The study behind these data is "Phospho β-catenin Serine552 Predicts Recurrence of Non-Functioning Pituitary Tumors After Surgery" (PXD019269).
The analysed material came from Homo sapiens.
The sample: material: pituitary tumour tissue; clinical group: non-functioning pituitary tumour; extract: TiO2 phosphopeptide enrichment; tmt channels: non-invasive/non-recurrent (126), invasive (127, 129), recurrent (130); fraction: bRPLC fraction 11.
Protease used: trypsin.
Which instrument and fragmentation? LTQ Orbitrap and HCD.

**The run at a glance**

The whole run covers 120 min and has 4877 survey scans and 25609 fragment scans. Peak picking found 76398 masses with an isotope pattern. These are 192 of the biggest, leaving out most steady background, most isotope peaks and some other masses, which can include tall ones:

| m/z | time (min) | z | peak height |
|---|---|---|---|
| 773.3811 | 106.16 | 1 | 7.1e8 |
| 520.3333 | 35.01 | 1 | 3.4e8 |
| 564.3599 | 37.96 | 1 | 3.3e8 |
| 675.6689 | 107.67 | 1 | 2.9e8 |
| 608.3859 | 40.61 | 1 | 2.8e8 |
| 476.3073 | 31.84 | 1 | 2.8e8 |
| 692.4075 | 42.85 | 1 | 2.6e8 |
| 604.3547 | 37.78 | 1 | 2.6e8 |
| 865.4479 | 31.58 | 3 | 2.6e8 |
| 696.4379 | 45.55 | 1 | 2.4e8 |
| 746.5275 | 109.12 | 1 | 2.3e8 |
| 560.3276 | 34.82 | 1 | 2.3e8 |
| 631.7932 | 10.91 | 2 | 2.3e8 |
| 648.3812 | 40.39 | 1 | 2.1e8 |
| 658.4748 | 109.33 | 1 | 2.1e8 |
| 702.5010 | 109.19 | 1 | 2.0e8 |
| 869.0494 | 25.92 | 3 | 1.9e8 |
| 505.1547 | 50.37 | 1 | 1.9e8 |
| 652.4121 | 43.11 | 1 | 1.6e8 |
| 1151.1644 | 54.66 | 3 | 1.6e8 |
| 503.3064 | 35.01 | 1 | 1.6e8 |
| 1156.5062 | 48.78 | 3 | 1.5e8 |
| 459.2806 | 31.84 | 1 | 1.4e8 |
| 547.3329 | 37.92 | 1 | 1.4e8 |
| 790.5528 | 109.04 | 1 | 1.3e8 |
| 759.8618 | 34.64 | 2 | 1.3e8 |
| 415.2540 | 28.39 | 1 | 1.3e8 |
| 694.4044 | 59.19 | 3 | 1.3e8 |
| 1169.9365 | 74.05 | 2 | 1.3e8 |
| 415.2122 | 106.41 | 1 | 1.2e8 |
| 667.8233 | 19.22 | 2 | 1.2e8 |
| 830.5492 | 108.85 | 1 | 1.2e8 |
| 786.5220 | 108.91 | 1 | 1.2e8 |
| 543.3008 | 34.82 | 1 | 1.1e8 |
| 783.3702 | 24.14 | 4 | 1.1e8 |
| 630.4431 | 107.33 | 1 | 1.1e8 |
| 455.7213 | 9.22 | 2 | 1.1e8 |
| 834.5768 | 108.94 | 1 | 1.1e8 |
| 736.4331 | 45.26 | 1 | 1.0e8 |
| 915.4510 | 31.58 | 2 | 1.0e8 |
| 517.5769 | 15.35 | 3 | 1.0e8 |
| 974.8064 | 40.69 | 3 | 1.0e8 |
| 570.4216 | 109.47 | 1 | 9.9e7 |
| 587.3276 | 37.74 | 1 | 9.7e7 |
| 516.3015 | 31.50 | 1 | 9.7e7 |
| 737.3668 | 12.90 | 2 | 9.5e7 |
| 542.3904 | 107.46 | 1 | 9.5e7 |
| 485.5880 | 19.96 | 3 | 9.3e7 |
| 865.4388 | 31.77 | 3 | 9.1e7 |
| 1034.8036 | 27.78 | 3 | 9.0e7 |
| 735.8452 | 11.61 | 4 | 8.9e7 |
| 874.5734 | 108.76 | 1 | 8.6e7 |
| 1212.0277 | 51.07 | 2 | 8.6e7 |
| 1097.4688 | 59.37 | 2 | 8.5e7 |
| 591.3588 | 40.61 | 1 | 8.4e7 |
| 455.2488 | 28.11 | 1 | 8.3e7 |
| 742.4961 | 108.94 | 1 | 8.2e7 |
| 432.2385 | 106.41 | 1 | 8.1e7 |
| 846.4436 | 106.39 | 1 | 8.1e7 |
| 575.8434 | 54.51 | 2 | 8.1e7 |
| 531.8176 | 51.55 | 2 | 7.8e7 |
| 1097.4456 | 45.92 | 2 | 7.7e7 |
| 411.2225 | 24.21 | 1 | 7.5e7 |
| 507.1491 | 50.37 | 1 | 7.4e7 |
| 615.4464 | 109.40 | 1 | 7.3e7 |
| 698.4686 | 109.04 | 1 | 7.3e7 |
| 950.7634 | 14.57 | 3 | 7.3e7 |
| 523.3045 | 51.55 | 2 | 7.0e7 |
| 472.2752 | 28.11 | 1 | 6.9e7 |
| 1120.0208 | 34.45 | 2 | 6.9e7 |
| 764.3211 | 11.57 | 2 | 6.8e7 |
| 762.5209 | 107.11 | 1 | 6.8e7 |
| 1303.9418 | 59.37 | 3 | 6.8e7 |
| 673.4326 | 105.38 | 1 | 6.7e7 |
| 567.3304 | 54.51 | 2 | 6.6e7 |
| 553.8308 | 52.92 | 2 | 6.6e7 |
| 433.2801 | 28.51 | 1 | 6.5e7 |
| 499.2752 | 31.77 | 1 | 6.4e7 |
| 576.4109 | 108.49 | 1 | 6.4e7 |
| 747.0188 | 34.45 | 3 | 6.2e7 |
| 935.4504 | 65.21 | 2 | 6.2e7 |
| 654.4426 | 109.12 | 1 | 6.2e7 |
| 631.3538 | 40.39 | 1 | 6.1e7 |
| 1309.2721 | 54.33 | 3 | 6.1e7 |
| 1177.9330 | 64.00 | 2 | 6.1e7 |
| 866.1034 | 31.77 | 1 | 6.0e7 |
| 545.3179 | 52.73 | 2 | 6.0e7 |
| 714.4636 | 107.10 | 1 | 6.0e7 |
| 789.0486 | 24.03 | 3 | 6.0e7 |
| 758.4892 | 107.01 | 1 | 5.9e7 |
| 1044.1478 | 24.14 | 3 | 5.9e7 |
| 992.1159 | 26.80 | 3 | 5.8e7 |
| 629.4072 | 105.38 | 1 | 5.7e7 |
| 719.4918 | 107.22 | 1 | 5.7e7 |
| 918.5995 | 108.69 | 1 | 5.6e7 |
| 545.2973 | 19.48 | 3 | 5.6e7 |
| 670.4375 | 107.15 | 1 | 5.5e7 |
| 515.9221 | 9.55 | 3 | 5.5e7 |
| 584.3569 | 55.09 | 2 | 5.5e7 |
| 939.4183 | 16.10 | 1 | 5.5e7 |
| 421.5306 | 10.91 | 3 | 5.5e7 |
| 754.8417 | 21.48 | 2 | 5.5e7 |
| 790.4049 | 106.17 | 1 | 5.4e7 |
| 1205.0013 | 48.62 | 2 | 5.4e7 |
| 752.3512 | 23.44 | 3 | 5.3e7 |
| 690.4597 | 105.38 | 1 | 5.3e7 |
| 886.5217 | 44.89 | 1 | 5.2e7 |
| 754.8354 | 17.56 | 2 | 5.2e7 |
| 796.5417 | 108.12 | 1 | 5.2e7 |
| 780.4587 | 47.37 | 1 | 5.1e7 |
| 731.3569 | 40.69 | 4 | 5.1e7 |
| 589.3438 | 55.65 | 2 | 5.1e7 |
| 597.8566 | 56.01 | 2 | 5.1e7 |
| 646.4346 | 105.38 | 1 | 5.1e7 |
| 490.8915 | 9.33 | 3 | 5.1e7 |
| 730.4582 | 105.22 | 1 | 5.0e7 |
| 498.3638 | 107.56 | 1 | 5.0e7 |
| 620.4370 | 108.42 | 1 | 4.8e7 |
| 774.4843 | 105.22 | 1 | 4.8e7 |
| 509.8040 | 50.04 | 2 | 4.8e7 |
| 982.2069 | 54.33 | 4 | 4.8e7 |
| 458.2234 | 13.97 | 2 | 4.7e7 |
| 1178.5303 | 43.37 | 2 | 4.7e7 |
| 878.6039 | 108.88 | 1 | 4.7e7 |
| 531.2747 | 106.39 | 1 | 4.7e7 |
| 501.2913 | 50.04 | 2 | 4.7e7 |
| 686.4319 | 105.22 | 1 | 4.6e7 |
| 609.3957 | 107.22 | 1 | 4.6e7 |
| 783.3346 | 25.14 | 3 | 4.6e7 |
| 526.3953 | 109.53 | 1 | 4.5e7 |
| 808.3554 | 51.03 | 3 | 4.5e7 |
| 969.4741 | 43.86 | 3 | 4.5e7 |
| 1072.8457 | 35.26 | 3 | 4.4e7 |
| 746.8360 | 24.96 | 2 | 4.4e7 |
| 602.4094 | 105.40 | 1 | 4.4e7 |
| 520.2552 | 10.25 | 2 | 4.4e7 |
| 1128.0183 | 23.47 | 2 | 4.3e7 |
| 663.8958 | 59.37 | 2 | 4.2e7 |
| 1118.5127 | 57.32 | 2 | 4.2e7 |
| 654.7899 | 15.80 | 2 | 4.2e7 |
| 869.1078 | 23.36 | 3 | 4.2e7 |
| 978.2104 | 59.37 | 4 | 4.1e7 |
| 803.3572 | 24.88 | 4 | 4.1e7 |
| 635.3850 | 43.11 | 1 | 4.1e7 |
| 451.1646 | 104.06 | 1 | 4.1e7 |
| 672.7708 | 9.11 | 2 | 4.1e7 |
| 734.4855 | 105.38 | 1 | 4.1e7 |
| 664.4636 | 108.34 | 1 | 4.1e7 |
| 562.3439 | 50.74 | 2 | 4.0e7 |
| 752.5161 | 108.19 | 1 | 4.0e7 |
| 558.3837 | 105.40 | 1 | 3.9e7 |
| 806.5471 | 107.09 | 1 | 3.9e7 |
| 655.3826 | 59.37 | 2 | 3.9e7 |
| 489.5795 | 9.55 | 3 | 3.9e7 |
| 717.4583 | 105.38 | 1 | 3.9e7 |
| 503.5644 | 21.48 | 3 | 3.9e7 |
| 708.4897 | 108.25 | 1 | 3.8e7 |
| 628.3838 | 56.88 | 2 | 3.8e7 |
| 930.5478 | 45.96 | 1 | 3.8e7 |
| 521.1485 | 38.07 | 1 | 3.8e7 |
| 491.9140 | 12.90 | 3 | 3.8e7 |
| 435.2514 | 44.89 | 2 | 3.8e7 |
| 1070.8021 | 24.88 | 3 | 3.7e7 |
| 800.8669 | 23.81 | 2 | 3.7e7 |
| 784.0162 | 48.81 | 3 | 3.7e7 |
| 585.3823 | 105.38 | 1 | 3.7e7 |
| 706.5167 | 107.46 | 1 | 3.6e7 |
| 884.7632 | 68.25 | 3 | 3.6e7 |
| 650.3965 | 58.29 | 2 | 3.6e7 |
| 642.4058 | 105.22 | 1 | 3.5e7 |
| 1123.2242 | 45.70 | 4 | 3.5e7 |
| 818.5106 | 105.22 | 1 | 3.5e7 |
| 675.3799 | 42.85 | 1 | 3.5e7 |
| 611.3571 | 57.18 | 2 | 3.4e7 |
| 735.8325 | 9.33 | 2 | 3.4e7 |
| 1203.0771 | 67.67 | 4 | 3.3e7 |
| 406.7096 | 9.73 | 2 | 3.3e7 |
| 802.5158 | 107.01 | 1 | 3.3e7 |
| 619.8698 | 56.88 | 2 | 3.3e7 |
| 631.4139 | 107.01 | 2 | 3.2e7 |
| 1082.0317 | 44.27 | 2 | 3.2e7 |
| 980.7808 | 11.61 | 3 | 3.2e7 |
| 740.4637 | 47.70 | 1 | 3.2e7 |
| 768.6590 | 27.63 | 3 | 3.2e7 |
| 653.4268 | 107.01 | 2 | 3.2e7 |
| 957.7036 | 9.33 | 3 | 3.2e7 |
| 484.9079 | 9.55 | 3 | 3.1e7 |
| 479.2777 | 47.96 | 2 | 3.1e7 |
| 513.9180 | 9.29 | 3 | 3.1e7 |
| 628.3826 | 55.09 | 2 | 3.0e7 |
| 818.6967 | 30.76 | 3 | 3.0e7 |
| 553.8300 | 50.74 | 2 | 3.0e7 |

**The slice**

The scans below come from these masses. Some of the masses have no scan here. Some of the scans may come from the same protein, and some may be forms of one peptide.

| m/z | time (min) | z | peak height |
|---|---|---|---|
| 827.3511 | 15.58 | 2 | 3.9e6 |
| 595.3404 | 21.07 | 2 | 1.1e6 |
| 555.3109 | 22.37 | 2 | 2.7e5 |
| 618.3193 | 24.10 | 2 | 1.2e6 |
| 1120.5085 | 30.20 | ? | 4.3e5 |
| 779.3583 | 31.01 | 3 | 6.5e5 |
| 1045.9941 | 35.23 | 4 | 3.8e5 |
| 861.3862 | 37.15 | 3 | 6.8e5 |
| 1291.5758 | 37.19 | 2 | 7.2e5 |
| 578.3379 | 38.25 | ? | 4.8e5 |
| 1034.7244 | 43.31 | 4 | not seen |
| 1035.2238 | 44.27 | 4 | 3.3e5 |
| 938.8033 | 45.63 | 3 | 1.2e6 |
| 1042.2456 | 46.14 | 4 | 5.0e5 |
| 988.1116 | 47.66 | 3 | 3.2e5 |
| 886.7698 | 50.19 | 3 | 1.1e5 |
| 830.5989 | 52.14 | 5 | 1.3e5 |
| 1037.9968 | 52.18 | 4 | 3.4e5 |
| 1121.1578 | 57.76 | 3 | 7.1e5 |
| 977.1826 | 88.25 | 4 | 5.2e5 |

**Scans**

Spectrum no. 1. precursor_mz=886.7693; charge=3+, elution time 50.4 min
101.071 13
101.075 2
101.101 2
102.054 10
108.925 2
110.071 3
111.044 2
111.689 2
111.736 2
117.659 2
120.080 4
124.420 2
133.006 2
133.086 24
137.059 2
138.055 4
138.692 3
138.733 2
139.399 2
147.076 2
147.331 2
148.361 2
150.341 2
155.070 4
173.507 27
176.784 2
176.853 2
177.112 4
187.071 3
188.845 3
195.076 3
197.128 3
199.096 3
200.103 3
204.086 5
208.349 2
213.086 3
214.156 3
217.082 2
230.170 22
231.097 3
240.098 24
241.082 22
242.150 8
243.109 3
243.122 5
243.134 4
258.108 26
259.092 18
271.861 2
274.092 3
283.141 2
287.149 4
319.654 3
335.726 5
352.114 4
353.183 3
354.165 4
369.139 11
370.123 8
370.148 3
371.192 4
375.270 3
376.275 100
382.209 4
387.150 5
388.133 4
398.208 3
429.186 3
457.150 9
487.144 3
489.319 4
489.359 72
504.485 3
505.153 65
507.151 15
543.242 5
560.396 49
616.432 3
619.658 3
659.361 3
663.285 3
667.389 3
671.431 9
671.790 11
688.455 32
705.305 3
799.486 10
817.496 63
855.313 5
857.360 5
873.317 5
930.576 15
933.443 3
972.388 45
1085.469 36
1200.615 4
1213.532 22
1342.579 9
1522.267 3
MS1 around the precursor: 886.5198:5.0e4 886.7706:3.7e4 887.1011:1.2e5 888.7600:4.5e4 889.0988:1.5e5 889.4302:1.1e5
Putative peptide: VPGQGSSEDDLQEEEQIEQAIK(+229.16)
Confidence: 99%
Protein: Secretogranin-2 (SCG2, P13521)
Annotated peaks: 101.071 = imm. Q | 102.054 = imm. E | 197.128 = b2 | 200.103 = internal QA | 214.156 = internal LQ-CO | 217.082 = internal SE | 230.170 = intact tag | 231.097 = internal EE-CO | 240.098 = internal QE-H2O | 241.082 = internal EE-H2O | 242.150 = internal LQ | 243.109 = internal GQG | 243.134 = internal IE | 258.108 = internal QE | 259.092 = internal EE | 283.141 = internal PGQ | 353.183 = internal LQE-H2O | 369.139 = internal QEE-H2O | 370.123 = internal EEE-H2O | 371.192 = internal LQE | 376.275 = y1 | 382.209 = b4 | 387.150 = internal QEE | 388.133 = internal EEE | 489.359 = y2 | 560.396 = y3 | 671.431 = y4-NH3 | 688.455 = y4 | 799.486 = y5-H2O | 817.496 = y5 | 857.360 = b9 | 930.576 = y6 | 972.388 = b10 | 1085.469 = b11 | 1213.532 = b12 | 1342.579 = b13

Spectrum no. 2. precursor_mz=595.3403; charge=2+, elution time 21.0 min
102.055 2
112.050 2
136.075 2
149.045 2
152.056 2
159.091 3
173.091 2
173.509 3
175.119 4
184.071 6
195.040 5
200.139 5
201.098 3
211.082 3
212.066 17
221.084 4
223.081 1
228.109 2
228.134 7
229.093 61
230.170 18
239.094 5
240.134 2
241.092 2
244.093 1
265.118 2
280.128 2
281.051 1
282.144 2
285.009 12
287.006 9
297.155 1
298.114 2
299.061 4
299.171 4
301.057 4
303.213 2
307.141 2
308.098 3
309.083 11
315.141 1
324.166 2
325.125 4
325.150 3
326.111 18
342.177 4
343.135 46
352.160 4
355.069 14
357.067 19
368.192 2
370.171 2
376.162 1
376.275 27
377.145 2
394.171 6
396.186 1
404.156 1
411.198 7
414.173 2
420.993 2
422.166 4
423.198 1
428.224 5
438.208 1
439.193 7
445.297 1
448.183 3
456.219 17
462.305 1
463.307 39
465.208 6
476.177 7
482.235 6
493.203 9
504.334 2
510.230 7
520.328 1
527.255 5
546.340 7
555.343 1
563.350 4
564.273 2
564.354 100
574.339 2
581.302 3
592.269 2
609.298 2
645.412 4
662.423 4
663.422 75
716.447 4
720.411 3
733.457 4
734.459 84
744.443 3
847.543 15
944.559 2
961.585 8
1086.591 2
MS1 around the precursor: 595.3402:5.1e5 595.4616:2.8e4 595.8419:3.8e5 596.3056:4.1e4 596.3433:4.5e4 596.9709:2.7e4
Putative peptide: NNNLAVTSK(+229.16)
Confidence: 99%
Protein: V-type proton ATPase subunit C 1 (ATP6V1C1, P21283)
Annotated peaks: 200.139 = internal NL-CO | 201.098 = a2 | 211.082 = b2-H2O | 212.066 = b2-NH3 | 228.134 = internal NL | 229.093 = b2 | 230.170 = intact tag | 299.171 = internal NLA | 315.141 = a3 | 325.125 = b3-H2O | 326.111 = b3-NH3 | 342.177 = internal NNL | 343.135 = b3 | 376.275 = y1 | 428.224 = a4 | 438.208 = b4-H2O | 439.193 = b4-NH3 | 445.297 = y2-H2O | 456.219 = b4 | 463.307 = y2 | 510.230 = b5-NH3 | 527.255 = b5 | 546.340 = y3-H2O | 564.354 = y3 | 609.298 = b6-NH3 | 645.412 = y4-H2O | 663.422 = y4 | 716.447 = y5-H2O | 734.459 = y5 | 847.543 = y6 | 944.559 = y7-NH3 | 961.585 = y7

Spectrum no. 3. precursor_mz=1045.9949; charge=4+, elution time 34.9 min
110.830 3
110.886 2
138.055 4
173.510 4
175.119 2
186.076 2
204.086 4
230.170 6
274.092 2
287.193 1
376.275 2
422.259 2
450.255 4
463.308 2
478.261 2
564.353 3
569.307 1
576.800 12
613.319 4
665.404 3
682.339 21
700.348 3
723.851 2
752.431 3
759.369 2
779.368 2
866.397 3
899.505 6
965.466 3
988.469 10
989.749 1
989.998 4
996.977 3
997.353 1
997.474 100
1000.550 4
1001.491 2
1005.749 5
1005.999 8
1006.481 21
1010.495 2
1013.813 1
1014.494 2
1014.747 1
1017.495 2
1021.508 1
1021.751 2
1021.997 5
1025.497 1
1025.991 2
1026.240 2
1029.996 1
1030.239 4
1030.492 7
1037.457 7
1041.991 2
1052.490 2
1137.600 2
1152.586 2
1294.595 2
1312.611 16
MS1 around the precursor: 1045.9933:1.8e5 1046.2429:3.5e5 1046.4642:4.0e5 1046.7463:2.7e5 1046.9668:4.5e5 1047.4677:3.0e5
Putative peptide: (+229.16)-EAGSGPARQS(+79.97)PVAM(+15.99)ETASTGVAGVSSAM(+15.99)DHTFSTTSK(+229.16)
Confidence: 85%
Protein: Reticulon-1 (RTN1, Q16799)
Annotated peaks: 230.170 = intact tag | 376.275 = y1 | 450.255 = y6++ | 463.308 = y2 | 478.261 = b8++ | 564.353 = y3 | 569.307 = y8++ | 576.800 = b10-H3PO4++ | 613.319 = b5-H2O | 665.404 = y4 | 700.348 = y10++ | 723.851 = b12++ | 752.431 = y5 | 759.369 = b13++ | 779.368 = y12++ | 899.505 = y6 | 1000.550 = y7 | 1014.494 = y18++ | 1021.508 = precursor-H3PO4++++ | 1021.751 = precursor-H3PO4++++ 13C | 1021.997 = precursor-H3PO4++++ 13C2 | 1029.996 = precursor-CH4SO++++ | 1030.239 = precursor-CH4SO++++ 13C | 1030.492 = precursor-CH4SO++++ 13C2 | 1137.600 = y8 | 1152.586 = b10-H3PO4 | 1312.611 = b25++

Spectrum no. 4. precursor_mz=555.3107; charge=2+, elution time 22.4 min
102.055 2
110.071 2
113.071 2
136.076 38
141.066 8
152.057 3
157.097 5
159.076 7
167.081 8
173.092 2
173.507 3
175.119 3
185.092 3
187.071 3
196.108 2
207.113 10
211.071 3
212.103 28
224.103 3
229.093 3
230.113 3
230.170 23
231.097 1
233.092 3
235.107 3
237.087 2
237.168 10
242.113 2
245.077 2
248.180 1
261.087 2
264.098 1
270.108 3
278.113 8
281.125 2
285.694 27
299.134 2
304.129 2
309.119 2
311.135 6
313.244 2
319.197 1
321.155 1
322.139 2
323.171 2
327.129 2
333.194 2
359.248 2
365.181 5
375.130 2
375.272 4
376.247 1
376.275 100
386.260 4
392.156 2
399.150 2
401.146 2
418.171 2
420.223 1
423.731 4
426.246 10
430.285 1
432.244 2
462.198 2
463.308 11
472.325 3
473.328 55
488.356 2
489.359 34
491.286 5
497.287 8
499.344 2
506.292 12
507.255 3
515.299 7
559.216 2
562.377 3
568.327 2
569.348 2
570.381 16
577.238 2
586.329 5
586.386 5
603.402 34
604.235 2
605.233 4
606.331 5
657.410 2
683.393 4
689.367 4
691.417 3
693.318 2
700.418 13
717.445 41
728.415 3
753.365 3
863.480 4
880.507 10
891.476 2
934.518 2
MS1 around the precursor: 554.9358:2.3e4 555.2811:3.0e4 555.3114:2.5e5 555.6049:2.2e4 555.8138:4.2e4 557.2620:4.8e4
Putative peptide: ASAYNNLK(+229.16)
Confidence: 99%
Protein: V-type proton ATPase subunit C 1 (ATP6V1C1, P21283)
Annotated peaks: 136.076 = imm. Y | 141.066 = b2-H2O | 159.076 = b2 | 207.113 = internal AY-CO | 212.103 = b3-H2O | 229.093 = internal NN | 230.113 = b3 | 230.170 = intact tag | 235.107 = internal AY | 278.113 = internal YN | 304.129 = internal SAY-H2O | 322.139 = internal SAY | 359.248 = y1-NH3 | 376.275 = y1 | 392.156 = internal YNN | 432.244 = y5-NH3++ | 489.359 = y2 | 603.402 = y3 | 604.235 = b6-NH3 | 700.418 = y4-NH3 | 717.445 = y4 | 863.480 = y5-NH3 | 880.507 = y5 | 934.518 = y6-NH3

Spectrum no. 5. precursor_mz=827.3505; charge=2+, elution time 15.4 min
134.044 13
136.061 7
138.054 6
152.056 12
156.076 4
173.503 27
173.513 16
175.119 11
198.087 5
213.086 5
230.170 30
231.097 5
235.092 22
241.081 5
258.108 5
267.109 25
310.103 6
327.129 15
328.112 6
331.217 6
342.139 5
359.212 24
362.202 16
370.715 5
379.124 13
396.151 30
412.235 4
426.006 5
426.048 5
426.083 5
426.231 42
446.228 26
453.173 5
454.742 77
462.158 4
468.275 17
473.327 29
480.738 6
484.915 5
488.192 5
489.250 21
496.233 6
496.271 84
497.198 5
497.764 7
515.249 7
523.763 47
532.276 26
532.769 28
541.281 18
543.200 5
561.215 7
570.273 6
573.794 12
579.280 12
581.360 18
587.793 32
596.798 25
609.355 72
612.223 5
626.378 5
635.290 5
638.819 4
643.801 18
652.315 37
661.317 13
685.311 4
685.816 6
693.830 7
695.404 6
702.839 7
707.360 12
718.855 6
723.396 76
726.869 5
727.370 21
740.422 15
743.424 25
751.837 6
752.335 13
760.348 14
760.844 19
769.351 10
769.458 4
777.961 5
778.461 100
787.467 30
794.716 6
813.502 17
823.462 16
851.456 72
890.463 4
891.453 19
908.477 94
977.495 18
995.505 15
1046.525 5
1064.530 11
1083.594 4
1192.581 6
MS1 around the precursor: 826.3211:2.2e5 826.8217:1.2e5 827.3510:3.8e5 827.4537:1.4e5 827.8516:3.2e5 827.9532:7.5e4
Putative peptide: (+229.16)-EHLNQGSS(+79.97)QETD
Confidence: 90%
Competing matches: (+229.16)-EHLNQGS(+79.97)SQETD 5%
The doubt is over which residue is modified.
Protein: Secretogranin-2 (SCG2, P13521)
Annotated peaks for the first candidate: 134.044 = y1 | 213.086 = internal ET-H2O | 230.170 = intact tag | 231.097 = internal ET | 235.092 = y2 | 258.108 = internal QE | 331.217 = a1 | 359.212 = b1 | 446.228 = b6-NH3++ | 454.742 = b6++ | 468.275 = a2 | 489.250 = b7-H2O++ | 496.271 = b2 | 532.769 = b8-H3PO4++ | 561.215 = y5-H3PO4 | 581.360 = a3 | 596.798 = b9-H3PO4++ | 609.355 = b3 | 661.317 = b10-H3PO4++ | 695.404 = a4 | 723.396 = b4 | 823.462 = a5 | 851.456 = b5 | 890.463 = b6-H2O | 891.453 = b6-NH3 | 908.477 = b6 | 977.495 = b7-H2O | 995.505 = b7 | 1064.530 = b8-H3PO4 | 1192.581 = b9-H3PO4

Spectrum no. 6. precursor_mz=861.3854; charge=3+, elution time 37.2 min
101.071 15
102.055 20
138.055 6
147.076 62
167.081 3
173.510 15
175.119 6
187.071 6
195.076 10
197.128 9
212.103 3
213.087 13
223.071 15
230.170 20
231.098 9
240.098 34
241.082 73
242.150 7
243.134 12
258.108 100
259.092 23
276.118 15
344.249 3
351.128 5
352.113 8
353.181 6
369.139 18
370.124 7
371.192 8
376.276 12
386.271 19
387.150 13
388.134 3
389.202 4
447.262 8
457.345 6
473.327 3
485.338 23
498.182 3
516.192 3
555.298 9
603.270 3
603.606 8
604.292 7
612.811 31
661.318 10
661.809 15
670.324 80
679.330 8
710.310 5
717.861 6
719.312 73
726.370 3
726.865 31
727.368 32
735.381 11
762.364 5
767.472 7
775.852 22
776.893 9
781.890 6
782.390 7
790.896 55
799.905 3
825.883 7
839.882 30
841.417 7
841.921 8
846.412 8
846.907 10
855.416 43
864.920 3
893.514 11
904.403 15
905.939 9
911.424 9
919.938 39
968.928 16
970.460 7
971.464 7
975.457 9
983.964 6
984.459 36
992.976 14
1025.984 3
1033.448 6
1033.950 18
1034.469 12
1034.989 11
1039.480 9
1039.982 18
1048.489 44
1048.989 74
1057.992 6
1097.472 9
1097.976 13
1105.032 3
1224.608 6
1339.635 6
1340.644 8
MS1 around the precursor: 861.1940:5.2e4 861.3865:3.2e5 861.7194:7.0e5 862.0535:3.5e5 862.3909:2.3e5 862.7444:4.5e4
Putative peptide: (+229.16)-RVPGQGS(+79.97)SEDDLQEEEQIEQ
Confidence: 90%
Competing matches: (+229.16)-RVPGQGSS(+79.97)EDDLQEEEQIEQ 10%
The doubt is over which residue is modified.
Protein: Secretogranin-2 (SCG2, P13521)
Annotated peaks for the first candidate: 101.071 = imm. Q | 102.055 = imm. E | 147.076 = y1 | 197.128 = internal VP | 230.170 = intact tag | 242.150 = internal LQ | 243.134 = internal IE | 258.108 = y2-H2O | 259.092 = y2-NH3 | 276.118 = y2 | 369.139 = internal QEE-H2O | 370.124 = internal EEE-H2O | 371.192 = y3-H2O | 386.271 = b1 | 387.150 = internal QEE | 388.134 = internal EEE | 389.202 = y3 | 447.262 = b7-H3PO4++ | 457.345 = a2 | 485.338 = b2 | 516.192 = internal QEEE | 555.298 = b9-H3PO4++ | 604.292 = b9++ | 612.811 = b10-H3PO4++ | 670.324 = b11-H3PO4++ | 710.310 = b11-H2O++ | 719.312 = b11++ | 726.865 = b12-H3PO4++ | 727.368 = b12-H3PO4++ 13C | 767.472 = b5 | 775.852 = b12++ | 790.896 = b13-H3PO4++ | 839.882 = b13++ | 855.416 = b14-H3PO4++ | 893.514 = b7-H3PO4 | 919.938 = b15-H3PO4++ | 968.928 = b15++ | 984.459 = b16-H3PO4++ | 1033.448 = b16++ | 1048.489 = b17-H3PO4++ | 1048.989 = b17-H3PO4++ 13C | 1097.472 = b17++ | 1097.976 = b17++ 13C | 1105.032 = b18-H3PO4++ | 1224.608 = b10-H3PO4 | 1339.635 = b11-H3PO4 | 1340.644 = b11-H3PO4 13C

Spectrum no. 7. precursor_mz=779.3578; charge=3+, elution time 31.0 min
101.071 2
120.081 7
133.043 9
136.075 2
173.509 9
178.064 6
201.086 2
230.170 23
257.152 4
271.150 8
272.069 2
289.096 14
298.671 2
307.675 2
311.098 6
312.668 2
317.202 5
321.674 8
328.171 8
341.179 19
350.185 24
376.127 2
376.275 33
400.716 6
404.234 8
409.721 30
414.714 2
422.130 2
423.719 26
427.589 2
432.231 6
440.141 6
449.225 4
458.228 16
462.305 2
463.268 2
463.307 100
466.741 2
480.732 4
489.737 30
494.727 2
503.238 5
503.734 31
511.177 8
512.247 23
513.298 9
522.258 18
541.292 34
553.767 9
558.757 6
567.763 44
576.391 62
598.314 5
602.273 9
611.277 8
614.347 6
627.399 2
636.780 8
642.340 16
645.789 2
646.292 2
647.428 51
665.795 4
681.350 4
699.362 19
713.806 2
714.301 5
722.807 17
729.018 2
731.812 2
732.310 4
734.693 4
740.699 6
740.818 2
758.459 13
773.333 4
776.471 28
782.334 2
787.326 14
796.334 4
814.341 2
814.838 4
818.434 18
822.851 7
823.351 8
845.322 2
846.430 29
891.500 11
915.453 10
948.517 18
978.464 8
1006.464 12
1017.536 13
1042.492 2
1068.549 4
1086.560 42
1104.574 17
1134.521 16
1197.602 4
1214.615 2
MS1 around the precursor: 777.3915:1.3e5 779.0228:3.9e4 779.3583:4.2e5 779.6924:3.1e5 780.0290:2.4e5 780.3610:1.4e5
Putative peptide: (+229.16)-SSHTGFC(+57.02)QSS(+79.97)GDEALSK(+229.16)
Confidence: 90%
Competing matches: (+229.16)-SSHTGFC(+57.02)QS(+79.97)SGDEALSK(+229.16) 10%
The doubt is over which residue is modified.
Protein: Transcriptional regulator ATRX (ATRX, P46100)
Annotated peaks for the first candidate: 101.071 = imm. Q | 120.081 = imm. F | 133.043 = imm. C(cam) | 201.086 = internal EA | 230.170 = intact tag | 271.150 = b3++ | 289.096 = internal C(+57.02)Q | 312.668 = b4-H2O++ | 317.202 = b1 | 321.674 = b4++ | 341.179 = b5-H2O++ | 350.185 = b5++ | 376.127 = internal C(+57.02)QS | 376.275 = y1 | 404.234 = b2 | 414.714 = b6-H2O++ | 423.719 = b6++ | 463.307 = y2 | 494.727 = b7-H2O++ | 503.734 = b7++ | 513.298 = a3 | 541.292 = b3 | 558.757 = b8-H2O++ | 567.763 = b8++ | 576.391 = y3 | 602.273 = b9-H2O++ | 611.277 = b9++ | 614.347 = a4 | 642.340 = b4 | 645.789 = b10-H3PO4++ | 646.292 = b10-H3PO4++ 13C | 647.428 = y4 | 681.350 = b5-H2O | 699.362 = b5 | 731.812 = b12-H3PO4++ | 758.459 = y5-H2O | 776.471 = y5 | 796.334 = b13-H3PO4++ | 818.434 = a6 | 845.322 = b13++ | 846.430 = b6 | 891.500 = y6 | 948.517 = y7 | 978.464 = a7 | 1006.464 = b7 | 1017.536 = y8-H3PO4 | 1104.574 = y9-H3PO4 | 1134.521 = b8

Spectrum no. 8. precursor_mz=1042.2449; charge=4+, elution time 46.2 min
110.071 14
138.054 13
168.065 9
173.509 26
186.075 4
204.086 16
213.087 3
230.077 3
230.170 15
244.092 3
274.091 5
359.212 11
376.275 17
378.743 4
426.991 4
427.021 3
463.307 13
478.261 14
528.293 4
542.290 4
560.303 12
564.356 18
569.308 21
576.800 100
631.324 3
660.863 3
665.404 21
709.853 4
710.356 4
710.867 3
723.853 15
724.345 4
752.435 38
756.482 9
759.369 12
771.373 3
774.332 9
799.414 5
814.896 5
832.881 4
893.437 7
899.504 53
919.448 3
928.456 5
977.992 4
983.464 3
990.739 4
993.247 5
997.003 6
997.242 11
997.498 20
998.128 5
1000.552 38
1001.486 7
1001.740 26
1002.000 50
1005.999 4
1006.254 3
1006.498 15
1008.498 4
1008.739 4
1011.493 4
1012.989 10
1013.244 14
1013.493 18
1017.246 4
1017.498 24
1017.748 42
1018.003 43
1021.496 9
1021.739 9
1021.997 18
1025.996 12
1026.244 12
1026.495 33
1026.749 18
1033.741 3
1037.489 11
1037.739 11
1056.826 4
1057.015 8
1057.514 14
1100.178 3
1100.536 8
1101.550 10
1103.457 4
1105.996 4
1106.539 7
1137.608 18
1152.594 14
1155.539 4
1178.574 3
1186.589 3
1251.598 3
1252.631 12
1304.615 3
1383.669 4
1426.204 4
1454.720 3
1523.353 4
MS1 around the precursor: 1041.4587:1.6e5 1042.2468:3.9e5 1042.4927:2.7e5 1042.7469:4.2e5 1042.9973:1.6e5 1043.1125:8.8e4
Putative peptide: (+229.16)-EAGSGPARQS(+79.97)PVAM(+15.99)ETASTGVAGVSSAMDHTFSTTSK(+229.16) isolated at M+1
Confidence: 99%
Protein: Reticulon-1 (RTN1, Q16799)
Annotated peaks: 110.071 = imm. H | 230.170 = intact tag | 359.212 = b1 | 376.275 = y1 | 463.307 = y2 | 478.261 = b8++ | 542.290 = b9++ | 560.303 = y8-H2O++ | 564.356 = y3 | 569.308 = y8++ | 576.800 = b10-H3PO4++ | 631.324 = b5 | 665.404 = y4 | 723.853 = b12++ | 752.435 = y5 | 759.369 = b13++ | 771.373 = y12++ | 799.414 = b7 | 814.896 = y13++ | 832.881 = b14++ | 899.504 = y6 | 919.448 = y16-H2O++ | 928.456 = y16++ | 977.992 = y17++ | 997.498 = y18-H2O++ | 1000.552 = y7 | 1006.498 = y18++ | 1017.498 = precursor-H3PO4++++ | 1017.748 = precursor-H3PO4++++ 13C | 1018.003 = precursor-H3PO4++++ 13C2 | 1025.996 = precursor-CH4SO++++ | 1026.244 = precursor-CH4SO++++ 13C | 1026.495 = precursor-CH4SO++++ 13C2 | 1026.749 = precursor-CH4SO++++ 13C3 | 1037.489 = precursor-H2O++++ | 1037.739 = precursor-NH3++++ | 1057.015 = y19++ | 1057.514 = y19++ 13C | 1100.536 = y20++ | 1105.996 = b20++ | 1106.539 = b21-H3PO4++ | 1137.608 = y8 | 1152.594 = b10-H3PO4 | 1155.539 = b21++ | 1186.589 = y22++ | 1252.631 = y9 | 1383.669 = y10 | 1454.720 = y11

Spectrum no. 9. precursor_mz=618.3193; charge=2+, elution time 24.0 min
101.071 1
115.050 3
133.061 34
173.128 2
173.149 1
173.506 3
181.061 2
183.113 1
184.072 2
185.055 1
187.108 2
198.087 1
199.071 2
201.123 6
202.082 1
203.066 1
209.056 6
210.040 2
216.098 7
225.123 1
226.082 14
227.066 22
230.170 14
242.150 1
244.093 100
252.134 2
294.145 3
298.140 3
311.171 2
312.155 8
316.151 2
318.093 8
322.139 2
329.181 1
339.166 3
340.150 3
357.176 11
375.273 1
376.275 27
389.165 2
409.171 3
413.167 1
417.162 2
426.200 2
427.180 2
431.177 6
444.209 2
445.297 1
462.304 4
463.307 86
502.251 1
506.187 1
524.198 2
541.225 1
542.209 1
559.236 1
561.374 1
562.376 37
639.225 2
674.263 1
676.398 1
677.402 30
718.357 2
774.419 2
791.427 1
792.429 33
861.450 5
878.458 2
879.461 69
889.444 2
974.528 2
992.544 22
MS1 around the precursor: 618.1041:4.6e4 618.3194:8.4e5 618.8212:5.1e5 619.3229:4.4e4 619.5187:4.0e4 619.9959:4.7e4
Putative peptide: DQLSDDVSK(+229.16)
Confidence: 99%
Protein: Secretogranin-2 (SCG2, P13521)
Annotated peaks: 101.071 = imm. Q | 173.128 = internal LS-CO | 183.113 = internal LS-H2O | 185.055 = internal SD-H2O | 187.108 = internal VS | 201.123 = internal LS | 203.066 = internal SD | 216.098 = a2 | 226.082 = b2-H2O | 227.066 = b2-NH3 | 230.170 = intact tag | 242.150 = internal QL | 244.093 = b2 | 298.140 = internal LSD-H2O | 316.151 = internal LSD | 318.093 = internal SDD | 329.181 = a3 | 339.166 = b3-H2O | 340.150 = b3-NH3 | 357.176 = b3 | 376.275 = y1 | 417.162 = internal SDDV | 426.200 = b4-H2O | 427.180 = b4-NH3 | 431.177 = internal LSDD | 444.209 = b4 | 445.297 = y2-H2O | 463.307 = y2 | 541.225 = b5-H2O | 542.209 = b5-NH3 | 559.236 = b5 | 562.376 = y3 | 674.263 = b6 | 677.402 = y4 | 774.419 = y5-H2O | 792.429 = y5 | 861.450 = y6-H2O | 879.461 = y6 | 974.528 = y7-H2O | 992.544 = y7

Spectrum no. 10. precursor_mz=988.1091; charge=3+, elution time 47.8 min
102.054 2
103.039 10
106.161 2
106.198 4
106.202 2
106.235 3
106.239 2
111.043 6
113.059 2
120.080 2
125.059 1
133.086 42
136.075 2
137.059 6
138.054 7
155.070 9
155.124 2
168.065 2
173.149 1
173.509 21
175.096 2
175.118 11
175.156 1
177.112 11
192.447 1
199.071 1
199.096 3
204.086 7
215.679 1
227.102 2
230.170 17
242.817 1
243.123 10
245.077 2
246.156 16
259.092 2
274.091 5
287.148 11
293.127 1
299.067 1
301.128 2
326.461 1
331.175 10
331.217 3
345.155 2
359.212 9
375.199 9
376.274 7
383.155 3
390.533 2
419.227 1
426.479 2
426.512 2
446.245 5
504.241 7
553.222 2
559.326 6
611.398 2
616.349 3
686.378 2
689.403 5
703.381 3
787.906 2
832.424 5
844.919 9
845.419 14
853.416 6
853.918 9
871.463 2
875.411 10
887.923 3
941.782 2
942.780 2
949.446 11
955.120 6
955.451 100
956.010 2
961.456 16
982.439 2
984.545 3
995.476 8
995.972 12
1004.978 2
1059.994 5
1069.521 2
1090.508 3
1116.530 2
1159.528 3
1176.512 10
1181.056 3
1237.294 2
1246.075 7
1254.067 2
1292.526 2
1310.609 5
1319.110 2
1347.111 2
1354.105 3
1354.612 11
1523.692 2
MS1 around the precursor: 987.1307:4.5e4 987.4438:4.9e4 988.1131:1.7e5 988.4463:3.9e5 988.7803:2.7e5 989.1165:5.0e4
Putative peptide: (+229.16)-ESLGSEEES(+79.97)GK(+229.16)DWDELEEEAR
Confidence: 99%
Protein: FACT complex subunit SPT16 (SUPT16H, Q9Y5B9)
Annotated peaks: 102.054 = imm. E | 175.118 = y1 | 230.170 = intact tag | 245.077 = internal DE | 246.156 = y2 | 259.092 = internal EE | 331.217 = a1 | 359.212 = b1 | 375.199 = y3 | 446.245 = b2 | 504.241 = y4 | 559.326 = b3 | 616.349 = b4 | 703.381 = b5 | 832.424 = b6 | 844.919 = b12-H3PO4++ | 845.419 = b12-H3PO4++ 13C | 853.416 = y12++ | 853.918 = y12++ 13C | 875.411 = y7 | 887.923 = y13-H3PO4++ | 955.451 = precursor-H3PO4+++ | 982.439 = precursor-NH3+++ | 995.476 = b14-H3PO4++ | 995.972 = b14-H3PO4++ 13C | 1059.994 = b15-H3PO4++ | 1090.508 = b8 | 1116.530 = b16-H3PO4++ | 1159.528 = b9-H3PO4 | 1176.512 = y9 | 1181.056 = b17-H3PO4++

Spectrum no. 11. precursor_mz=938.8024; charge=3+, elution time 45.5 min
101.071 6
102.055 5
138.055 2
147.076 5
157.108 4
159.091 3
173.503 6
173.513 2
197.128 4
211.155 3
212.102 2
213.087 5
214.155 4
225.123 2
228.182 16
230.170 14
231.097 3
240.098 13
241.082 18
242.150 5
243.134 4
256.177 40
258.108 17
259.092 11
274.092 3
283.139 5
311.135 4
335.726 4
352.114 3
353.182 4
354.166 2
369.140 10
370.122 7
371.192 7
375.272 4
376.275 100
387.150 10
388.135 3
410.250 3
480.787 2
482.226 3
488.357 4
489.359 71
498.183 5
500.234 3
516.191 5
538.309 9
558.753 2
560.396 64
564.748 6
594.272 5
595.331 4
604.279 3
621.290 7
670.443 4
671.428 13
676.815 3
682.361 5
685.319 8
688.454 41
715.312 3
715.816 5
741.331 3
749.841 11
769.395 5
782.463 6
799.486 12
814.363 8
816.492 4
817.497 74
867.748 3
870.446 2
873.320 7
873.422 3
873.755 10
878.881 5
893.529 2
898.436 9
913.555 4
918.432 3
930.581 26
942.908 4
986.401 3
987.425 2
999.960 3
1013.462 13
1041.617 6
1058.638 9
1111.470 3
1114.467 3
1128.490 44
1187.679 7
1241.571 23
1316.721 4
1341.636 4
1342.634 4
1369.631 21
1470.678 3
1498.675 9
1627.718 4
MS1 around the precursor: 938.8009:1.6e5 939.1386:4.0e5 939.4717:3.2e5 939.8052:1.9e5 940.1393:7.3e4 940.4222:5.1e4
Against scan 1, this peptide measures about 156.10 Da heavier. Shared peaks include scan 1's y1, y2, y3, y4, y5 and y6. Shifted by that mass: that scan's b4 to 538.309 (b5 here), b9 to 1013.462 (b10 here), b10 to 1128.490 (b11 here), b11 to 1241.571 (b12 here), b12 to 1369.631 (b13 here).
Putative peptide: RVPGQGSSEDDLQEEEQIEQAIK(+229.16)
Confidence: 99%
Protein: Secretogranin-2 (SCG2, P13521)
Annotated peaks: 101.071 = imm. Q | 102.055 = imm. E | 197.128 = internal VP | 214.155 = internal LQ-CO | 225.123 = internal IE-H2O | 228.182 = a2 | 230.170 = intact tag | 231.097 = internal EE-CO | 240.098 = internal QE-H2O | 241.082 = internal EE-H2O | 242.150 = internal LQ | 243.134 = internal IE | 256.177 = b2 | 258.108 = internal QE | 259.092 = internal EE | 283.139 = internal PGQ | 353.182 = internal LQE-H2O | 369.140 = internal QEE-H2O | 370.122 = internal EEE-H2O | 371.192 = internal LQE | 376.275 = y1 | 387.150 = internal QEE | 388.135 = internal EEE | 410.250 = b4 | 489.359 = y2 | 500.234 = internal LQEE | 516.191 = internal QEEE | 538.309 = b5 | 560.396 = y3 | 564.748 = b11++ | 595.331 = b6 | 621.290 = b12++ | 670.443 = y4-H2O | 671.428 = y4-NH3 | 682.361 = b7 | 685.319 = b13++ | 688.454 = y4 | 741.331 = b14-NH3++ | 749.841 = b14++ | 769.395 = b8 | 799.486 = y5-H2O | 814.363 = b15++ | 817.497 = y5 | 870.446 = a9 | 878.881 = b16++ | 898.436 = b9 | 913.555 = y6-NH3 | 930.581 = y6 | 942.908 = b17++ | 1013.462 = b10 | 1041.617 = y7-NH3 | 1058.638 = y7 | 1111.470 = b11-NH3 | 1128.490 = b11 | 1187.679 = y8 | 1241.571 = b12 | 1316.721 = y9 | 1341.636 = a13 | 1342.634 = a13 13C | 1369.631 = b13 | 1470.678 = a14 | 1498.675 = b14 | 1627.718 = b15

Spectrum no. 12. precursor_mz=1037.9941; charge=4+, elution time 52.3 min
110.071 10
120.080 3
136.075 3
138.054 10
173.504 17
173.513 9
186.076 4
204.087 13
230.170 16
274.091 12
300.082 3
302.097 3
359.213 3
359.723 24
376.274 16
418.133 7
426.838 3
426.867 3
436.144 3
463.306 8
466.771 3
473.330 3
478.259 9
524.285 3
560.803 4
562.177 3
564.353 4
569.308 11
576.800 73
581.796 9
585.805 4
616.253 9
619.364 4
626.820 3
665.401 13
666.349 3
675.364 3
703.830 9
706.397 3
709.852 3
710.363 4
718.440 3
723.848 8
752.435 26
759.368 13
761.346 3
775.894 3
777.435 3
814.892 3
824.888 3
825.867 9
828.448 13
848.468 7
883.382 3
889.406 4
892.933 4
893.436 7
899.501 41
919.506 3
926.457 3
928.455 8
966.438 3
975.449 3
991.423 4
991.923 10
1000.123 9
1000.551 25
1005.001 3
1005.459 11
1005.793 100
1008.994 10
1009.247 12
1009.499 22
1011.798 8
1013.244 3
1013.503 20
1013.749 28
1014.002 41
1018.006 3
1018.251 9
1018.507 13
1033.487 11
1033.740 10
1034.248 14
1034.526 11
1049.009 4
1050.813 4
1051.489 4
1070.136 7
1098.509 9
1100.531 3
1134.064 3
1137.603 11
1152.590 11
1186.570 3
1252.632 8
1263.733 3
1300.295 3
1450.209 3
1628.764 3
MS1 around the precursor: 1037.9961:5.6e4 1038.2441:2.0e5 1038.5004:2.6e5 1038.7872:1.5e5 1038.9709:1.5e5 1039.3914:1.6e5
Against scan 3, this peptide measures about 32.00 Da lighter. Shared peaks include scan 3's y2, y3, y4, y5, y6, y7, y8 and y8++.
Putative peptide: (+229.16)-EAGSGPARQS(+79.97)PVAMETASTGVAGVSSAMDHTFSTTSK(+229.16)
Confidence: 90%
Competing matches: (+229.16)-EAGS(+79.97)GPARQSPVAMETASTGVAGVSSAMDHTFSTTSK(+229.16) 10%
The doubt is over which residue is modified.
Protein: Reticulon-1 (RTN1, Q16799)
Annotated peaks for the first candidate: 110.071 = imm. H | 120.080 = imm. F | 230.170 = intact tag | 359.213 = b1 | 376.274 = y1 | 463.306 = y2 | 478.259 = b8++ | 564.353 = y3 | 569.308 = y8++ | 576.800 = b10-H3PO4++ | 626.820 = y9++ | 665.401 = y4 | 710.363 = b6-H2O | 723.848 = b12++ | 752.435 = y5 | 759.368 = b13++ | 775.894 = b14-H3PO4++ | 814.892 = y13++ | 824.888 = b14++ | 889.406 = b15++ | 892.933 = y15++ | 893.436 = y15++ 13C | 899.501 = y6 | 926.457 = b17-H3PO4++ | 928.455 = y16++ | 966.438 = b17-H2O++ | 975.449 = b17++ | 1000.551 = y7 | 1013.503 = precursor-H3PO4++++ | 1013.749 = precursor-H3PO4++++ 13C | 1014.002 = precursor-H3PO4++++ 13C2 | 1033.487 = precursor-H2O++++ | 1033.740 = precursor-NH3++++ | 1049.009 = b20-H3PO4++ | 1100.531 = y20++ | 1134.064 = b22-H3PO4++ | 1137.603 = y8 | 1152.590 = b10-H3PO4 | 1186.570 = y22++ | 1252.632 = y9 | 1450.209 = y27++ | 1628.764 = y13

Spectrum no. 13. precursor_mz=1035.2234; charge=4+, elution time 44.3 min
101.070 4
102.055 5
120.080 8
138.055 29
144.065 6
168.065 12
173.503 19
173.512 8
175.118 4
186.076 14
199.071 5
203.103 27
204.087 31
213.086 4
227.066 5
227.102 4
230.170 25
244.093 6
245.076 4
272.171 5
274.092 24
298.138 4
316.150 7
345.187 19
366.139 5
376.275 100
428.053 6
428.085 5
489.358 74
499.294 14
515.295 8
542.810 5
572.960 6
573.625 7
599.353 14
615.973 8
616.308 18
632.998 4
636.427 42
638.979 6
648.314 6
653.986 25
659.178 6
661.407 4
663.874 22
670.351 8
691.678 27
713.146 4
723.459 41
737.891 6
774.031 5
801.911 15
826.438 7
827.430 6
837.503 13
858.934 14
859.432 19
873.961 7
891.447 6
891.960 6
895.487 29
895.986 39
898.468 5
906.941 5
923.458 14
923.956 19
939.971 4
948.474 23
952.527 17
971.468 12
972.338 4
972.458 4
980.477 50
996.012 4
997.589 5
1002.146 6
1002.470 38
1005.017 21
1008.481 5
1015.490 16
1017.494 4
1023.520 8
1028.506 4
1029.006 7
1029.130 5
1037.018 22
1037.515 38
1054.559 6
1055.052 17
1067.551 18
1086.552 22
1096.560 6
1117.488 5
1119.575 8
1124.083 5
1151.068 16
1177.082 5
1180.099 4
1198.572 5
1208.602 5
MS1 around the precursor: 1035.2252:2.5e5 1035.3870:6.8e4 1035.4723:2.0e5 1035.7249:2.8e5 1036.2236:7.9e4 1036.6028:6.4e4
Putative peptide: (+229.16)-SK(+229.16)EGHSLEM(+15.99)ENENLVEN(+0.98)GADS(+79.97)DEDDNSFLK(+229.16) isolated at M+1
Confidence: 90%
Protein: LIM domain and actin-binding protein 1 (LIMA1, Q9UHB6)
Annotated peaks: 102.055 = imm. E | 120.080 = imm. F | 227.066 = internal EN(+0.98)-H2O | 230.170 = intact tag | 244.093 = internal EN | 245.076 = internal EN(+0.98) | 376.275 = y1 | 489.358 = y2 | 499.294 = b5++ | 542.810 = b6++ | 572.960 = b11+++ | 599.353 = b7++ | 615.973 = b12+++ | 616.308 = b12+++ 13C | 636.427 = y3 | 653.986 = b13+++ | 663.874 = b8++ | 691.678 = b14+++ | 723.459 = y4 | 801.911 = b10++ | 837.503 = y5 | 858.934 = b11++ | 859.432 = b11++ 13C | 923.458 = b12++ | 923.956 = b12++ 13C | 952.527 = y6 | 971.468 = b13-H2O++ | 980.477 = b13++ | 997.589 = b5 | 1028.506 = b14-NH3++ | 1029.006 = b14-NH3++ 13C | 1037.018 = b14++ | 1037.515 = b14++ 13C | 1067.551 = y7 | 1086.552 = b15++ | 1151.068 = b16++

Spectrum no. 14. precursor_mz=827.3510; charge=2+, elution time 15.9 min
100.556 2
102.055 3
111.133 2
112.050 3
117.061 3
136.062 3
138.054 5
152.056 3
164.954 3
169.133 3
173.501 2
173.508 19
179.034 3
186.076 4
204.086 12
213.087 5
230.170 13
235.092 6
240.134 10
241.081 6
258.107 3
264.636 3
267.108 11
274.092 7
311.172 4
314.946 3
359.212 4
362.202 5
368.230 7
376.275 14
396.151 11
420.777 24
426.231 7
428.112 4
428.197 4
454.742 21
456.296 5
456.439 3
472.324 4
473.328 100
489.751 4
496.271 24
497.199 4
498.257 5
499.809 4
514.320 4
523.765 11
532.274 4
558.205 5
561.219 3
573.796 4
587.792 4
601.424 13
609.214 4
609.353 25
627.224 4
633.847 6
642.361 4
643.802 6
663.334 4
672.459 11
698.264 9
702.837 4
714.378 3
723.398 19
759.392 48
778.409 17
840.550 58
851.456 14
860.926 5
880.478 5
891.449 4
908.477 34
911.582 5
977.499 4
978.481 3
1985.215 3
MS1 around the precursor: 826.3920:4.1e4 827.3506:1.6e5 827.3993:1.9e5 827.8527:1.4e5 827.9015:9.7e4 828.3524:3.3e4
Same precursor as scan 5. Recurring here: scan 5's b1, b2, b3, b4, b5, b6, b6++ and y2.
Putative peptide: (+229.16)-EHLNQGSS(+79.97)QETD
Confidence: 95%
Protein: Secretogranin-2 (SCG2, P13521)
Annotated peaks: 102.055 = imm. E | 230.170 = intact tag | 235.092 = y2 | 359.212 = b1 | 454.742 = b6++ | 496.271 = b2 | 498.257 = b7++ | 561.219 = y5-H3PO4 | 609.353 = b3 | 723.398 = b4 | 851.456 = b5 | 880.478 = a6 | 891.449 = b6-NH3 | 908.477 = b6 | 977.499 = b7-H2O | 978.481 = b7-NH3

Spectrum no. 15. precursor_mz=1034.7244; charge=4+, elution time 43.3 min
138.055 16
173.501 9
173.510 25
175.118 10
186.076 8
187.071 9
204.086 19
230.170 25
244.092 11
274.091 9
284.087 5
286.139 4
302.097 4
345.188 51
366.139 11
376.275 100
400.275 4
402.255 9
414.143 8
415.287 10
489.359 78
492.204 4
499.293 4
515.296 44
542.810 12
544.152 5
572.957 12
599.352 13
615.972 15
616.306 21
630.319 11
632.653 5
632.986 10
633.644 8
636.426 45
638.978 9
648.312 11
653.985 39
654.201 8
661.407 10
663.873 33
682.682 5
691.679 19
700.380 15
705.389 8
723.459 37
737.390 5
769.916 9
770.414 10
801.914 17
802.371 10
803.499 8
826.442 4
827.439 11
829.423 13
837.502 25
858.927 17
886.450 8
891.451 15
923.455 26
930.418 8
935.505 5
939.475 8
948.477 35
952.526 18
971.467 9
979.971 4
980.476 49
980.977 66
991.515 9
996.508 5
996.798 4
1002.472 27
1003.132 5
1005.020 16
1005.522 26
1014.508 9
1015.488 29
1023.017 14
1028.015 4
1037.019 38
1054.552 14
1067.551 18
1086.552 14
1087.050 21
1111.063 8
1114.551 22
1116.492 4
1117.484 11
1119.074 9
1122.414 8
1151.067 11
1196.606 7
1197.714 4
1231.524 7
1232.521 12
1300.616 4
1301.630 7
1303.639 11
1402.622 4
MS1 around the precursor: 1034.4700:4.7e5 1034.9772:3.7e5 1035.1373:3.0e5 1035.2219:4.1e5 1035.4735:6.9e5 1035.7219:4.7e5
Putative peptide: (+229.16)-SK(+229.16)EGHSLEM(+15.99)ENENLVENGADS(+79.97)DEDDNSFLK(+229.16)
Confidence: 99%
Protein: LIM domain and actin-binding protein 1 (LIMA1, Q9UHB6)
Annotated peaks: 187.071 = internal EG | 230.170 = intact tag | 244.092 = internal EN | 376.275 = y1 | 402.255 = b3++ | 489.359 = y2 | 499.293 = b5++ | 542.810 = b6++ | 572.957 = b11+++ | 599.352 = b7++ | 615.972 = b12+++ | 616.306 = b12+++ 13C | 636.426 = y3 | 653.985 = b13+++ | 663.873 = b8++ | 691.679 = b14+++ | 723.459 = y4 | 737.390 = b9++ | 801.914 = b10++ | 803.499 = b3 | 837.502 = y5 | 858.927 = b11++ | 923.455 = b12++ | 935.505 = y6-NH3 | 952.526 = y6 | 971.467 = b13-H2O++ | 980.476 = b13++ | 980.977 = b13++ 13C | 1028.015 = b14-H2O++ | 1037.019 = b14++ | 1067.551 = y7 | 1086.552 = b15++ | 1087.050 = b15++ 13C | 1151.067 = b16++ | 1196.606 = y8

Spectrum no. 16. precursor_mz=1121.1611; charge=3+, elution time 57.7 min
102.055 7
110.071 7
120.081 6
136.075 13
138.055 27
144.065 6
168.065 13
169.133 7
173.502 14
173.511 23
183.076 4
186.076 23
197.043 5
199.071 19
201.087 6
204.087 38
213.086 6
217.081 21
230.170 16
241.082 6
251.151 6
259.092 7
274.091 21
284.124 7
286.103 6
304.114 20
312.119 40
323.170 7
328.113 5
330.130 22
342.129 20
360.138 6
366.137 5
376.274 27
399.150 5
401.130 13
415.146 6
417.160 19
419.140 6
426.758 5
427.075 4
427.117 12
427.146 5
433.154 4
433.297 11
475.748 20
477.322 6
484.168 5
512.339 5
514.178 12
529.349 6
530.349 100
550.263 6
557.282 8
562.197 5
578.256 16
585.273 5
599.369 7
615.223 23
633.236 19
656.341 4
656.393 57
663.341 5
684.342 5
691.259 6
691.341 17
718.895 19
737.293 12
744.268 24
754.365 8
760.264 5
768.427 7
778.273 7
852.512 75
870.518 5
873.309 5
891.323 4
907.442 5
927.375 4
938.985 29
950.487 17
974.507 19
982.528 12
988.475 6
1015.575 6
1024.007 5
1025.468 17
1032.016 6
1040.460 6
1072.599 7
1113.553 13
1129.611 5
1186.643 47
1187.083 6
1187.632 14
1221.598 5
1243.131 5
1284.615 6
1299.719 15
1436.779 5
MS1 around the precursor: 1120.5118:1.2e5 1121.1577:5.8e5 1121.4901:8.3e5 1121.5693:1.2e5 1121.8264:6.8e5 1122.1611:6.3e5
Putative peptide: (+42.01)-ASESDTEEFYDAPEDVHLGGGYPVGS(+79.97)PGK(+229.16)
Confidence: 99%
Protein: WD repeat-containing protein 44 (WDR44, Q5JSH3)
Annotated peaks: 102.055 = imm. E | 110.071 = imm. H | 120.081 = imm. F | 136.075 = imm. Y | 183.076 = b2-H2O | 199.071 = internal SE-H2O | 201.087 = b2 | 217.081 = internal SE | 230.170 = intact tag | 241.082 = internal EE-H2O | 251.151 = internal HL | 259.092 = internal EE | 284.124 = internal DAP | 286.103 = internal SES-H2O | 304.114 = internal SES | 312.119 = b3-H2O | 330.130 = b3 | 342.129 = internal PED | 360.138 = internal TEE | 376.274 = y1 | 399.150 = b4-H2O | 417.160 = b4 | 419.140 = internal SESD | 426.758 = y7-H3PO4++ | 433.154 = internal ESDT | 433.297 = y2 | 475.748 = y7++ | 512.339 = y3-H2O | 514.178 = b5-H2O | 530.349 = y3 | 557.282 = y8++ | 578.256 = internal PEDVH | 599.369 = y4-H3PO4 | 615.223 = b6-H2O | 633.236 = b6 | 656.393 = y5-H3PO4 | 691.341 = internal PEDVHL | 718.895 = y13-H3PO4++ | 744.268 = b7-H2O | 754.365 = y5 | 768.427 = y14-H3PO4++ | 852.512 = y7-H3PO4 | 873.309 = b8-H2O | 891.323 = b8 | 938.985 = y17-H3PO4++ | 950.487 = y7 | 974.507 = y18-H3PO4++ | 1015.575 = y8-H3PO4 | 1032.016 = y19-H3PO4++ | 1072.599 = y9-H3PO4 | 1113.553 = y8 | 1129.611 = y10-H3PO4 | 1186.643 = y11-H3PO4 | 1187.083 = y21-H3PO4++ | 1284.615 = y11 | 1299.719 = y12-H3PO4 | 1436.779 = y13-H3PO4

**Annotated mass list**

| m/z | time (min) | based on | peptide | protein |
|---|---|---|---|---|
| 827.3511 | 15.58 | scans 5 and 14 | (+229.16)-EHLNQGSS(+79.97)QETD | SCG2 |
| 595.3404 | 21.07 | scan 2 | NNNLAVTSK(+229.16) | ATP6V1C1 |
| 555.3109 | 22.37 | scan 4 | ASAYNNLK(+229.16) | ATP6V1C1 |
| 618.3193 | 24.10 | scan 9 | DQLSDDVSK(+229.16) | SCG2 |
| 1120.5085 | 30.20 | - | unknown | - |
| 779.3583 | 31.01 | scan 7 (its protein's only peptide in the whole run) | (+229.16)-SSHTGFC(+57.02)QSS(+79.97)GDEALSK(+229.16) (site uncertain) | ATRX (rests on one peptide) |
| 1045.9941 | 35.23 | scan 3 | (+229.16)-EAGSGPARQS(+79.97)PVAM(+15.99)ETASTGVAGVSSAM(+15.99)DHTFSTTSK(+229.16) | RTN1 |
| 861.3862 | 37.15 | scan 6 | (+229.16)-RVPGQGS(+79.97)SEDDLQEEEQIEQ (site uncertain) | SCG2 |
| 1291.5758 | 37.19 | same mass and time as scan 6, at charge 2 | (+229.16)-RVPGQGS(+79.97)SEDDLQEEEQIEQ (site uncertain) | SCG2 |
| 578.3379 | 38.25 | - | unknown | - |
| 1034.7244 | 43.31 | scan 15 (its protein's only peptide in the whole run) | (+229.16)-SK(+229.16)EGHSLEM(+15.99)ENENLVENGADS(+79.97)DEDDNSFLK(+229.16) | LIMA1 (rests on one peptide) |
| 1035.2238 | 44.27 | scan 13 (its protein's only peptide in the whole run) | (+229.16)-SK(+229.16)EGHSLEM(+15.99)ENENLVEN(+0.98)GADS(+79.97)DEDDNSFLK(+229.16) isolated at M+1 | LIMA1 (rests on one peptide) |
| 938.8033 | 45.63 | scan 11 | RVPGQGSSEDDLQEEEQIEQAIK(+229.16) | SCG2 |
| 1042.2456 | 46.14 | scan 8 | (+229.16)-EAGSGPARQS(+79.97)PVAM(+15.99)ETASTGVAGVSSAMDHTFSTTSK(+229.16) isolated at M+1 | RTN1 |
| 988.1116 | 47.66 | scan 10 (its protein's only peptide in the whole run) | (+229.16)-ESLGSEEES(+79.97)GK(+229.16)DWDELEEEAR | SUPT16H (rests on one peptide) |
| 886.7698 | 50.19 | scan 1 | VPGQGSSEDDLQEEEQIEQAIK(+229.16) | SCG2 |
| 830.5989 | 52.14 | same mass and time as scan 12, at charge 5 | (+229.16)-EAGSGPARQS(+79.97)PVAMETASTGVAGVSSAMDHTFSTTSK(+229.16) (site uncertain) | RTN1 |
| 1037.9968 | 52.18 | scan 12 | (+229.16)-EAGSGPARQS(+79.97)PVAMETASTGVAGVSSAMDHTFSTTSK(+229.16) (site uncertain) | RTN1 |
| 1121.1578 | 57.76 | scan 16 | (+42.01)-ASESDTEEFYDAPEDVHLGGGYPVGS(+79.97)PGK(+229.16) | WDR44 |
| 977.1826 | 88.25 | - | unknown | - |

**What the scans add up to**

- Scans 1, 5, 6, 9, 11 and 14: 5 peptides of Secretogranin-2 (SCG2, P13521). These scans cover residues 301-309 and 526-560 of its 617 residues.
- Scans 2 and 4: 2 peptides of V-type proton ATPase subunit C 1 (ATP6V1C1, P21283). These scans cover residues 29-37 and 140-147 of its 382 residues.